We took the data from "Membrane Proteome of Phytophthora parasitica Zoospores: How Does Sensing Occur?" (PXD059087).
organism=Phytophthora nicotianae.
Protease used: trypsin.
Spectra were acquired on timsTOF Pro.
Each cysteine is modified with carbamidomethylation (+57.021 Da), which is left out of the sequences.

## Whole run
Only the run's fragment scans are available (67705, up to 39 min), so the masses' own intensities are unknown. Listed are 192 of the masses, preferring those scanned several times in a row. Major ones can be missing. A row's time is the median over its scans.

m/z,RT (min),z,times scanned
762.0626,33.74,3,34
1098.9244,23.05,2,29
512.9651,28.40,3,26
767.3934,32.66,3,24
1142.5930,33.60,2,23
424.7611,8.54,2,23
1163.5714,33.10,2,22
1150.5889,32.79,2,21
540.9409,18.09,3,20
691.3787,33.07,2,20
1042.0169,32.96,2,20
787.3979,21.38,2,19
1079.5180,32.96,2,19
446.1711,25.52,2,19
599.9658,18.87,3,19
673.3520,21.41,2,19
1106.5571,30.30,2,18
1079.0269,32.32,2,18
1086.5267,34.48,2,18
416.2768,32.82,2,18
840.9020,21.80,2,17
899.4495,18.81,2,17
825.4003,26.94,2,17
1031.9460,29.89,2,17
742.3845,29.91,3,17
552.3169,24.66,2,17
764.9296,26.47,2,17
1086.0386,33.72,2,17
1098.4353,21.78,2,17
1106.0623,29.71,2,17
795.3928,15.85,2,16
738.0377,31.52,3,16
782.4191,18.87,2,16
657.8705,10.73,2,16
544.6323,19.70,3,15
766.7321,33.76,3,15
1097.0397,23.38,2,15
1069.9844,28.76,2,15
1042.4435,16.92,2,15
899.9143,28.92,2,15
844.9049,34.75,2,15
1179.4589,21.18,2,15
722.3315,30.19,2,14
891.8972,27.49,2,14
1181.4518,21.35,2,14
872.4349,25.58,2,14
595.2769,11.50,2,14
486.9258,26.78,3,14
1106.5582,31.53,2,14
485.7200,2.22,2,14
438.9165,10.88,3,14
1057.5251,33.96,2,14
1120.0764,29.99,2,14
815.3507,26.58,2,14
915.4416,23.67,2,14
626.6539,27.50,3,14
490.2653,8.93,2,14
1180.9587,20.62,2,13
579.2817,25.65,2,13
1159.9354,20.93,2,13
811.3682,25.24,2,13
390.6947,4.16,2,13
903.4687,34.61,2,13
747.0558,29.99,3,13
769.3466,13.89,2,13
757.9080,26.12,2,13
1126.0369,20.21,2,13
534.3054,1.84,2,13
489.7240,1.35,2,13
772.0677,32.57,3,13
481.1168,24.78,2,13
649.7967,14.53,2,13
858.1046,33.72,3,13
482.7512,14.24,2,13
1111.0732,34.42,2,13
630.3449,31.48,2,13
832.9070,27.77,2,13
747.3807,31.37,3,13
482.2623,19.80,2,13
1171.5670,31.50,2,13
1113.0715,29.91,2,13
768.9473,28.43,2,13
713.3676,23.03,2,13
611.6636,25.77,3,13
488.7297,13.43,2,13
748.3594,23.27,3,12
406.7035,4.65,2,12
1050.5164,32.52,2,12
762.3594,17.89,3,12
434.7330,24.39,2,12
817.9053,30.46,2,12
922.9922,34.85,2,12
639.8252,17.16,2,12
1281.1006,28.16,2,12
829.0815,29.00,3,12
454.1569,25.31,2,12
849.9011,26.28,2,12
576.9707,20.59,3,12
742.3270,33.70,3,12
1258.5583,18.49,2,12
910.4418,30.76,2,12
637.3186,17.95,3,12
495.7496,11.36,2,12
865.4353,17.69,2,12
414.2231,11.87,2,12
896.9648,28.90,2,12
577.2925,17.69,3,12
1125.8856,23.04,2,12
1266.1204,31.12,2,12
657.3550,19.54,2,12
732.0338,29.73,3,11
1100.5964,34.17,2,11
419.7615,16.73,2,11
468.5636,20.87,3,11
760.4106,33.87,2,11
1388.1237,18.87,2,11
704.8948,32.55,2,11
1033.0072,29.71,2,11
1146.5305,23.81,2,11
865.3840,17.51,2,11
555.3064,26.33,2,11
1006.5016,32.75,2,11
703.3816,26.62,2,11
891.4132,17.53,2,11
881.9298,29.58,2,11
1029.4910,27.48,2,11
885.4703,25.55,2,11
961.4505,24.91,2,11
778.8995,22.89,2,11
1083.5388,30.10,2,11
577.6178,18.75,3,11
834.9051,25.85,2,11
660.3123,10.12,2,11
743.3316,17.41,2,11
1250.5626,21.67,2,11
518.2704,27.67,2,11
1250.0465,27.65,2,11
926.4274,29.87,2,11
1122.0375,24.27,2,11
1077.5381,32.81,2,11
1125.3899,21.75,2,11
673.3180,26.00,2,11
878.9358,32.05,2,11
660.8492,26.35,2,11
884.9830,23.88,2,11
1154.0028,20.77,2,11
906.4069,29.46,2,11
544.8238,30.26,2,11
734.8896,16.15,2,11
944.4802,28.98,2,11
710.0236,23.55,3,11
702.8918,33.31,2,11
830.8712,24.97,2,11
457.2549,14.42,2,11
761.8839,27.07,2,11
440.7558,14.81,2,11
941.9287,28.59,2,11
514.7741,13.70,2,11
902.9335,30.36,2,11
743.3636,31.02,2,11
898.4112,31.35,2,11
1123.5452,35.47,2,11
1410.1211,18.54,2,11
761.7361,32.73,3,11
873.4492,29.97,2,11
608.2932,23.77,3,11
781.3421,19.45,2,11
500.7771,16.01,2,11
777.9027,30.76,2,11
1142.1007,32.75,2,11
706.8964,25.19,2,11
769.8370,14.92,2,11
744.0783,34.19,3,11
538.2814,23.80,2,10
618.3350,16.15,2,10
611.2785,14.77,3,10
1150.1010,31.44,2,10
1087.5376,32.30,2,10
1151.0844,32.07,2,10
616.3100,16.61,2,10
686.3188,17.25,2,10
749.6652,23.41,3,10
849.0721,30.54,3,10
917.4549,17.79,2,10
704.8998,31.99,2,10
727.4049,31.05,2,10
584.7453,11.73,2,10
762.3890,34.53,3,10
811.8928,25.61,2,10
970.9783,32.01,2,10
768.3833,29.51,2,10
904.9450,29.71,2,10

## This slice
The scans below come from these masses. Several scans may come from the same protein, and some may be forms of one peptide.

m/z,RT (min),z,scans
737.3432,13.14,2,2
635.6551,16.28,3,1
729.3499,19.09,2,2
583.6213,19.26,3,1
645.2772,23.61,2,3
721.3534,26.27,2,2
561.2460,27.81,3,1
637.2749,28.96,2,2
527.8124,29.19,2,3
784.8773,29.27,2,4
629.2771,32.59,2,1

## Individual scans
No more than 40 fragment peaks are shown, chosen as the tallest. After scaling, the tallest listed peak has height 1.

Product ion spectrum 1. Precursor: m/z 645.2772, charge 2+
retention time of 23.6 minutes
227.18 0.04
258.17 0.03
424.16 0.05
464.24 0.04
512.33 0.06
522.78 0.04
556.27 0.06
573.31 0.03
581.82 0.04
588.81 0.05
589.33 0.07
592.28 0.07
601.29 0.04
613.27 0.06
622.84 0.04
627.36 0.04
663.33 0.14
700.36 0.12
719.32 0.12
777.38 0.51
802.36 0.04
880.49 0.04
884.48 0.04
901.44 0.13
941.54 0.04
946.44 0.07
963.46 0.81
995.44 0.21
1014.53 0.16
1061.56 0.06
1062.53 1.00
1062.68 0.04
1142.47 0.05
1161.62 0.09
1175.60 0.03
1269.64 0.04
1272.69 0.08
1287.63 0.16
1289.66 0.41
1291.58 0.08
Assignments: y4 = 556.27; y5 = 719.32; y7 = 995.44; y8 = 1142.47; b3 = 424.16
Potential peptides:
  FM[Oxidation]EFYAM[Oxidation]YR (confidence 90%)
Protein: Galactonolactone dehydrogenase (L914_06319, W2NLF3)

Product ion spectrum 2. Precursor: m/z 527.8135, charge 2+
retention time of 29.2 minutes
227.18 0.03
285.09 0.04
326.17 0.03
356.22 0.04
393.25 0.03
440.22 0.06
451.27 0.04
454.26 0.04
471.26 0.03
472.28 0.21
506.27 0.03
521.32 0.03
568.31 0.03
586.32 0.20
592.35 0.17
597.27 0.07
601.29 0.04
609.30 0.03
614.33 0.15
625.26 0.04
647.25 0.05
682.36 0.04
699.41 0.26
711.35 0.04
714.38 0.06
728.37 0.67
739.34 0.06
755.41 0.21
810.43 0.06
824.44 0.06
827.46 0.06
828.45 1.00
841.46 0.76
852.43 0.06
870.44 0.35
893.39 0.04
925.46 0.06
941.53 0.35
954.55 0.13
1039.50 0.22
Assignments: y4 = 472.28; y5 = 586.32; y6 = 699.41; y7 = 828.45; y8 = 941.53; b2 = 227.18; b3 = 356.22; y5-18 = 568.31; y7-18 = 810.43; int NPLD = 440.22
Potential peptides:
  LLEINPLDK (confidence 99%)
Protein: Galactonolactone dehydrogenase (L914_06319, W2NLF3)

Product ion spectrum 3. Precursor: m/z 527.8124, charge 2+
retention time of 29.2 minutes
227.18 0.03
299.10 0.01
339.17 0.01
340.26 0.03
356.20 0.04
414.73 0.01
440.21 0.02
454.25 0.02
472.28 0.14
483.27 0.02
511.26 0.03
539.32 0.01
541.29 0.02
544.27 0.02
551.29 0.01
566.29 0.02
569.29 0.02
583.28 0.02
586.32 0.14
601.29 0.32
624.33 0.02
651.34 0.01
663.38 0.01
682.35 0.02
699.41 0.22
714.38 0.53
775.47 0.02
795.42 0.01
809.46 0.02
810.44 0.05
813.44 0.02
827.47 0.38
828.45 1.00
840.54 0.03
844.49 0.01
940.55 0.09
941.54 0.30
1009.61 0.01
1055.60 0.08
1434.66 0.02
The same precursor as scan 2 and at about the same time. The peaks in common include scan 2's b2, y4, y5, y6, y7 and y8.
Assignments: y4 = 472.28; y5 = 586.32; y6 = 699.41; y7 = 828.45; y7^2 = 414.73; y8 = 941.54; b2 = 227.18; y5-17 = 569.29; y7-18 = 810.44; b6-17 = 663.38; b7-18 = 775.47
Potential peptides:
  LLEINPLDK (confidence 99%)
Protein: Galactonolactone dehydrogenase (L914_06319, W2NLF3)

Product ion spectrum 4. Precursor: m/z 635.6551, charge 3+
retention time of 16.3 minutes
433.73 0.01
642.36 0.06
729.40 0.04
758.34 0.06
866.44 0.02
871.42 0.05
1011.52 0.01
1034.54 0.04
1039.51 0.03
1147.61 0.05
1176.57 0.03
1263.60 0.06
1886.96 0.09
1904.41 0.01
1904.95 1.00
Assignments: y5 = 642.36; y6 = 729.40; y7 = 866.44; y7^2 = 433.73; y9 = 1034.54; y10 = 1147.61; b6 = 758.34; b7 = 871.42; b9 = 1039.51; b10 = 1176.57; b11 = 1263.60; prec = 1904.95
Potential peptides:
  RIDEEDIPAHSPIEQR (confidence 90%)
Protein: Galactonolactone dehydrogenase (L914_06319, W2NLF3)

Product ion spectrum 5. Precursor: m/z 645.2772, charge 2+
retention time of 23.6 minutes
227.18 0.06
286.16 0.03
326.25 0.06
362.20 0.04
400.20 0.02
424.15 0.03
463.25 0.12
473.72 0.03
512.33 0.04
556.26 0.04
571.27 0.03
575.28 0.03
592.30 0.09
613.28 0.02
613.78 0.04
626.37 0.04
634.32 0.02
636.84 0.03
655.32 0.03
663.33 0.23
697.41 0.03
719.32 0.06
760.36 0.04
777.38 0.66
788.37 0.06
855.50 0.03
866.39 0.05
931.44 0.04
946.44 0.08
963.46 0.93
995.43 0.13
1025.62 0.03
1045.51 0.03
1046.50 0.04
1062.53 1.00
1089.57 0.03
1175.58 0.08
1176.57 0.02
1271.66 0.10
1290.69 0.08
The same precursor as scan 1 and at about the same time. Shared peaks include that scan's b3, y4, y5 and y7.
Assignments: y4 = 556.26; y5 = 719.32; y6 = 866.39; y7 = 995.43; b3 = 424.15; y7-64 = 931.44; prec-64^2 = 613.28
Potential peptides:
  FM[Oxidation]EFYAM[Oxidation]YR (confidence 90%)
Protein: Galactonolactone dehydrogenase (L914_06319, W2NLF3)

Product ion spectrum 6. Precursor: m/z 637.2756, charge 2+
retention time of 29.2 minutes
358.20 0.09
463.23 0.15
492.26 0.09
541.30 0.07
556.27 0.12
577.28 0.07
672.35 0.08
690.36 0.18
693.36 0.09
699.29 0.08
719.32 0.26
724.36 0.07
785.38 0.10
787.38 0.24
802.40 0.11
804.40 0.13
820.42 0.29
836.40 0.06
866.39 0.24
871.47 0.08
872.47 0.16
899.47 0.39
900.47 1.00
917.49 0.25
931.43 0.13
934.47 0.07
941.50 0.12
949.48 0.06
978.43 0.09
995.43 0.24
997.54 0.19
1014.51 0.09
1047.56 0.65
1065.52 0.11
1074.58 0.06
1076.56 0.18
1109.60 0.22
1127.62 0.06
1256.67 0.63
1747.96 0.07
Compared with scan 5, this peptide measures about 16.00 Da lighter. Recurring here: scan 5's y5, y6 and y7.
Assignments: y5 = 719.32; y6 = 866.39; y7 = 995.43; y4-64 = 492.26; y7-64 = 931.43
Potential peptides:
  FMEFYAM[Oxidation]YR (confidence 90%)
Protein: Galactonolactone dehydrogenase (L914_06319, W2NLF3)

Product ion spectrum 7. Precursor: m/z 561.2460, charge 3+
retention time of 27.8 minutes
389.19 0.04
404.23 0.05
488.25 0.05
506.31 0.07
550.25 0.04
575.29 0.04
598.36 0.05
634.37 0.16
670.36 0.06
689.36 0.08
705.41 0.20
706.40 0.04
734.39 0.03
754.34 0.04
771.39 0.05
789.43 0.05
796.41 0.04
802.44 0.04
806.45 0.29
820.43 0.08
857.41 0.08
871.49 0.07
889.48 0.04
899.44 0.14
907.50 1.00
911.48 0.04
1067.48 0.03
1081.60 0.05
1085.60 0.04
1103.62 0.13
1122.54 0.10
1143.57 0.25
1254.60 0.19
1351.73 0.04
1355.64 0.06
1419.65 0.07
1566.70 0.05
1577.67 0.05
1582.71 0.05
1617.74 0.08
Assignments: y3 = 404.23; y6 = 771.39; y8 = 899.44; y10 = 1143.57; y12 = 1419.65; y13 = 1566.70; y11-18 = 1254.60; y12-64 = 1355.64
Potential peptides:
  DFM[Oxidation]EPFGATEHWAK (confidence 90%)
Protein: Galactonolactone dehydrogenase (L914_06319, W2NLF3)

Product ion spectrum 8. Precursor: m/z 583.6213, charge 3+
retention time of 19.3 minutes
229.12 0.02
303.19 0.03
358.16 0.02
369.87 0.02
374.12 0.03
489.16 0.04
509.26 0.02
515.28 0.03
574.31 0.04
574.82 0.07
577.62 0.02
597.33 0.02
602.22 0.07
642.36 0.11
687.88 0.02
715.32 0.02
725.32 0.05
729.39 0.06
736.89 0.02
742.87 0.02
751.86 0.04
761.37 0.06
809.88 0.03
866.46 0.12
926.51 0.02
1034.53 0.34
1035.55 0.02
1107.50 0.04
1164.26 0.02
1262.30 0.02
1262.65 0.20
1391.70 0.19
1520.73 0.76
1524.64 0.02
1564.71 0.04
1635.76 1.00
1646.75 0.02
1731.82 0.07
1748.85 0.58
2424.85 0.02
Relative to scan 4, this peptide measures about 156.10 Da lighter. Shared peaks include scan 4's y5, y6, y7 and y9. Shifted by that mass: that scan's b6 to 602.22 (b5 here), b7 to 715.32 (b6 here), b11 to 1107.50 (b10 here).
Assignments: y5 = 642.36; y6 = 729.39; y7 = 866.46; y9 = 1034.53; y10^2 = 574.31; y11 = 1262.65; y12 = 1391.70; y13 = 1520.73; y14 = 1635.76; b2 = 229.12; b3 = 358.16; b5 = 602.22; b6 = 715.32; b10 = 1107.50; y9-17^2 = 509.26; y13-18^2 = 751.86; y14-17^2 = 809.88; prec-18^3 = 577.62; prec = 1748.85; int DEE = 374.12
Potential peptides:
  IDEEDIPAHSPIEQR (confidence 99%)
Protein: Galactonolactone dehydrogenase (L914_06319, W2NLF3)

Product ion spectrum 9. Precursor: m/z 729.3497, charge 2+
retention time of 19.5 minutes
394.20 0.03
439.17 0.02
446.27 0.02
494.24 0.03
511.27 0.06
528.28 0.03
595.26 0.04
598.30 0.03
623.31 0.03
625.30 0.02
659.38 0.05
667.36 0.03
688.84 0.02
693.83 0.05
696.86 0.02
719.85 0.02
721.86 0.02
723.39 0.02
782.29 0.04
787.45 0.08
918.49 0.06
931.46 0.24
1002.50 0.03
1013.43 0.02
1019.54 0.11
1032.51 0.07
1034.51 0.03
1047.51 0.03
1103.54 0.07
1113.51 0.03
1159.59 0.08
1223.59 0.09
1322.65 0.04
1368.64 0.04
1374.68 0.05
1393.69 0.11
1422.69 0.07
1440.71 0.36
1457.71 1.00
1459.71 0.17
Assignments: y4 = 446.27; y6 = 659.38; y7 = 787.45; y8 = 918.49; y9 = 1019.54; y11 = 1223.59; y12^2 = 693.83; b4 = 439.17; y9-17 = 1002.50; y11-64 = 1159.59; y12-18 = 1368.64; b7-17 = 782.29
Potential peptides:
  AYGM[Oxidation]TMQNVASIR (confidence 99%)
Protein: Galactonolactone dehydrogenase (L914_06319, W2NLF3)

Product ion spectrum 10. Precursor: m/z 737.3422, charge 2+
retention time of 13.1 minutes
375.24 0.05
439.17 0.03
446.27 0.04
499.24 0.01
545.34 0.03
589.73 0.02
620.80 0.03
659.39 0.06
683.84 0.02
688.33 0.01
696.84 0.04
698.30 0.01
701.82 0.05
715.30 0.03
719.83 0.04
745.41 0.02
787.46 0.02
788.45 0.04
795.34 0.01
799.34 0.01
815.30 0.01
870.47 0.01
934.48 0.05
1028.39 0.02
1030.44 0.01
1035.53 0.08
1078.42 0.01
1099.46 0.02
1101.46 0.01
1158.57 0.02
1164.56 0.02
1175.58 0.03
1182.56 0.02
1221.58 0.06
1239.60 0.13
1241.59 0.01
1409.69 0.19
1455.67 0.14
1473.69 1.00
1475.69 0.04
Relative to scan 9, the neutral mass is about 15.99 Da heavier. The peaks in common include scan 9's b4, y4, y6 and y7. Moved by the same mass, divided by the ion's charge: that scan's y8 to 934.48, y9 to 1035.53, y11 to 1239.60, y12^2 to 701.82.
Assignments: y3 = 375.24; y4 = 446.27; y5 = 545.34; y6 = 659.39; y7 = 787.46; y8 = 934.48; y9 = 1035.53; y10 = 1182.56; y11 = 1239.60; y12^2 = 701.82; b4 = 439.17; b7 = 815.30; b10 = 1099.46; y10-18 = 1164.56; y11-18 = 1221.58; prec = 1473.69
Potential peptides:
  AYGM[Oxidation]TM[Oxidation]QNVASIR (confidence 99%)
Protein: Galactonolactone dehydrogenase (L914_06319, W2NLF3)

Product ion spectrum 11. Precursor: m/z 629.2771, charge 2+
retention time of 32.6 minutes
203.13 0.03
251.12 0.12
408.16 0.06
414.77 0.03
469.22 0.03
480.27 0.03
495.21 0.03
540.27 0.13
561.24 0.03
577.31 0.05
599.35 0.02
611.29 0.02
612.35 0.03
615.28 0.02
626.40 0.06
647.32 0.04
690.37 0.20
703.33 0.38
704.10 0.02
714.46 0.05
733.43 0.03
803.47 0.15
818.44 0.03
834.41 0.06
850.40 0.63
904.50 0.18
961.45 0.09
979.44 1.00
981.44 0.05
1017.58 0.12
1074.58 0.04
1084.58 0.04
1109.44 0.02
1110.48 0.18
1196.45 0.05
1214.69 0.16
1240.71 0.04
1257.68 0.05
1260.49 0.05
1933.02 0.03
Compared with scan 6, this peptide measures about 16.00 Da lighter. Shifted by that mass: that scan's y5 to 703.33, y6 to 850.40, y7 to 979.44.
Assignments: y3 = 469.22; y4 = 540.27; y5 = 703.33; y6 = 850.40; y7 = 979.44; y8 = 1110.48; b3 = 408.16; a2 = 251.12
Potential peptides:
  FMEFYAMYR (confidence 99%)
Protein: Galactonolactone dehydrogenase (L914_06319, W2NLF3)

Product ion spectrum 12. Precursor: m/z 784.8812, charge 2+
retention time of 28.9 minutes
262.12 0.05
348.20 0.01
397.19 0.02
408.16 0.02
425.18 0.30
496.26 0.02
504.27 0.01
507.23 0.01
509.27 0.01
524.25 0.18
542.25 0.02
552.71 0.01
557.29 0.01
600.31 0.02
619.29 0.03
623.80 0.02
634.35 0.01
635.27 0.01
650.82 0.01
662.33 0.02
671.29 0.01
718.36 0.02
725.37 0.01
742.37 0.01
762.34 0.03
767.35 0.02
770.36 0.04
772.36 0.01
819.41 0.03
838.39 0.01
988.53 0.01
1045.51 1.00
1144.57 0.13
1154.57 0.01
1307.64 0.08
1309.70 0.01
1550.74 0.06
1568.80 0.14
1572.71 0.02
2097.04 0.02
Assignments: y4 = 504.27; y5 = 619.29; y6 = 718.36; y7 = 819.41; y9 = 1045.51; y10 = 1144.57; y11 = 1307.64; b2 = 262.12; b3 = 425.18; b4 = 524.25; b3-17 = 408.16; b4-17 = 507.23; a3 = 397.19; a4 = 496.26; int PETVD = 542.25; int PETVDE = 671.29
Potential peptides:
  NFYVPETVDEVEK (confidence 99%)
Protein: Galactonolactone dehydrogenase (L914_06319, W2NLF3)

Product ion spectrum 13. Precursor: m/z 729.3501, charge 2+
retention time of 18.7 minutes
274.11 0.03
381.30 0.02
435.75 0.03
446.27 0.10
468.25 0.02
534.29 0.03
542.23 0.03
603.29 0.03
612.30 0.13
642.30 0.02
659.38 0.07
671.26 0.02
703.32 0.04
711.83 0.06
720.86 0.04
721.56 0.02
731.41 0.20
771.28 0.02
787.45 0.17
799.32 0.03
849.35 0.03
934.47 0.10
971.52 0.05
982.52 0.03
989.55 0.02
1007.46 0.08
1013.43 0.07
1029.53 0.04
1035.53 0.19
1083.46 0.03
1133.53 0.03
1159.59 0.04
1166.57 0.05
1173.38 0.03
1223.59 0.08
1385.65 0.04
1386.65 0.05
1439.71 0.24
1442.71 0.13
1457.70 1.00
The same precursor as scan 9. A modification may sit on another residue here, which would move the fragments between the two sites. The peaks in common include scan 9's y4, y6, y7 and y11.
Assignments: y4 = 446.27; y6 = 659.38; y7 = 787.45; y8 = 934.47; y9 = 1035.53; y10 = 1166.57; y11 = 1223.59; y11^2 = 612.30; y12 = 1386.65; b6 = 671.26; b7 = 799.32; b10 = 1083.46; y11-64 = 1159.59; y11-18^2 = 603.29; b8-64 = 849.35
Potential peptides:
  AYGMTM[Oxidation]QNVASIR (confidence 99%)
Protein: Galactonolactone dehydrogenase (L914_06319, W2NLF3)

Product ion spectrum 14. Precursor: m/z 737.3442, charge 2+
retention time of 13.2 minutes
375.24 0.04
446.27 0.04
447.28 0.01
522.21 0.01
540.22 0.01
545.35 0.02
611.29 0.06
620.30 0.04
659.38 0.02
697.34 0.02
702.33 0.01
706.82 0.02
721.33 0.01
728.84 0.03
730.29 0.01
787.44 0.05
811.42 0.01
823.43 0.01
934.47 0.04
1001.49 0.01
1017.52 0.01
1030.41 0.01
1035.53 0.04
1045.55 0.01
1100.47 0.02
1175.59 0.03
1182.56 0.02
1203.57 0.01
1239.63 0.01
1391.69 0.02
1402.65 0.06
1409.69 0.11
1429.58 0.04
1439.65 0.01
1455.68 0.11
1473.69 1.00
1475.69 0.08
Same precursor as scan 10 and at about the same time. Shared peaks include that scan's y3, y4, y5, y6, y7, y8, y9 and y10.
Assignments: y3 = 375.24; y4 = 446.27; y5 = 545.35; y6 = 659.38; y7 = 787.44; y8 = 934.47; y9 = 1035.53; y10 = 1182.56; y11^2 = 620.30; y12 = 1402.65; b5 = 540.22; y9-18 = 1017.52; y11-64 = 1175.59; y11-18^2 = 611.29; b5-18 = 522.21; prec-17^2 = 728.84; prec = 1473.69
Potential peptides:
  AYGM[Oxidation]TM[Oxidation]QNVASIR (confidence 99%)
Protein: Galactonolactone dehydrogenase (L914_06319, W2NLF3)

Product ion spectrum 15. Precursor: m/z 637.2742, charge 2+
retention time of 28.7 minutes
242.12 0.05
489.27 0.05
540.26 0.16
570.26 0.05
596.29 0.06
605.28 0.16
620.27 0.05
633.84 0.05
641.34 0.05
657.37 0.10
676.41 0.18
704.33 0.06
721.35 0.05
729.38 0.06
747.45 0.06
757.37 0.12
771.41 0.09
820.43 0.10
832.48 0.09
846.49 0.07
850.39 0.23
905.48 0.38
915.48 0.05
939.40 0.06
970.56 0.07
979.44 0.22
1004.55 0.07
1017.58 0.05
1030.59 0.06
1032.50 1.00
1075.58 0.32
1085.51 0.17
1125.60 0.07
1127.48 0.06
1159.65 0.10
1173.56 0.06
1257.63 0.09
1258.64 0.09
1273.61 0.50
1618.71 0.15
Against scan 5, the neutral mass is about 16.01 Da lighter. Moved by the same mass: that scan's y4 to 540.26, y6 to 850.39, y7 to 979.44.
Assignments: y4 = 540.26; y6 = 850.39; y7 = 979.44; prec-64^2 = 605.28
Potential peptides:
  FM[Oxidation]EFYAMYR (confidence 90%)
Protein: Galactonolactone dehydrogenase (L914_06319, W2NLF3)

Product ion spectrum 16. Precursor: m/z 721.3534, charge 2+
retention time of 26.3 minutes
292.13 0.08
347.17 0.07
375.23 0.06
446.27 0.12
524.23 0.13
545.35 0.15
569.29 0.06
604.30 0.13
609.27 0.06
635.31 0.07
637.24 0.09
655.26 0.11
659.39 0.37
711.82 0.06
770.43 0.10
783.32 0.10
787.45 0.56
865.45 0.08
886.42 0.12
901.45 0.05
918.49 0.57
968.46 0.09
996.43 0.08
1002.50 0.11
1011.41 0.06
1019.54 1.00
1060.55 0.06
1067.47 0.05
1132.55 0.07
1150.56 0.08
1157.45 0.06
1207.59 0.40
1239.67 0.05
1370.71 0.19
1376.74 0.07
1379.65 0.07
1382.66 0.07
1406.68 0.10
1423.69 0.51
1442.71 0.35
Against scan 9, the neutral mass is about 15.99 Da lighter. Shared peaks include that scan's y4, y6, y7, y8 and y9. Shifted by that mass: scan 9's y11 to 1207.59.
Assignments: y3 = 375.23; y4 = 446.27; y5 = 545.35; y6 = 659.39; y7 = 787.45; y8 = 918.49; y9 = 1019.54; y10 = 1150.56; y11 = 1207.59; y11^2 = 604.30; b3 = 292.13; b6 = 655.26; b7 = 783.32; b9 = 996.43; b10 = 1067.47; y8-17 = 901.45; y9-17 = 1002.50; y10-18 = 1132.55; b6-18 = 637.24
Potential peptides:
  AYGMTMQNVASIR (confidence 99%)
Protein: Galactonolactone dehydrogenase (L914_06319, W2NLF3)

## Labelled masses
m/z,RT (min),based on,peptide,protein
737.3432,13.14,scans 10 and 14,AYGM[Oxidation]TM[Oxidation]QNVASIR,Galactonolactone dehydrogenase (W2NLF3)
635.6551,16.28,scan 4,RIDEEDIPAHSPIEQR,Galactonolactone dehydrogenase (W2NLF3)
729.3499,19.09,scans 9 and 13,AYGMTM[Oxidation]QNVASIR,Galactonolactone dehydrogenase (W2NLF3)
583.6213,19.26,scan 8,IDEEDIPAHSPIEQR,Galactonolactone dehydrogenase (W2NLF3)
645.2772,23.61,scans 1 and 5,FM[Oxidation]EFYAM[Oxidation]YR,Galactonolactone dehydrogenase (W2NLF3)
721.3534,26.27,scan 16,AYGMTMQNVASIR,Galactonolactone dehydrogenase (W2NLF3)
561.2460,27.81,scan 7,DFM[Oxidation]EPFGATEHWAK,Galactonolactone dehydrogenase (W2NLF3)
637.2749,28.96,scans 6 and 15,FM[Oxidation]EFYAMYR,Galactonolactone dehydrogenase (W2NLF3)
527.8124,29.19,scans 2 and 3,LLEINPLDK,Galactonolactone dehydrogenase (W2NLF3)
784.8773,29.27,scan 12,NFYVPETVDEVEK,Galactonolactone dehydrogenase (W2NLF3)
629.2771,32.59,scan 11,FMEFYAMYR,Galactonolactone dehydrogenase (W2NLF3)

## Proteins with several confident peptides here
- Scans 1, 2, 3, 4, 5, 6, 7, 8, 9, 10, 11, 12, 13, 14, 15 and 16: 7 peptides of Galactonolactone dehydrogenase (L914_06319, W2NLF3). These scans cover residues 86-98, 174-186, 360-368, 429-444 and 489-511 of its 560 residues.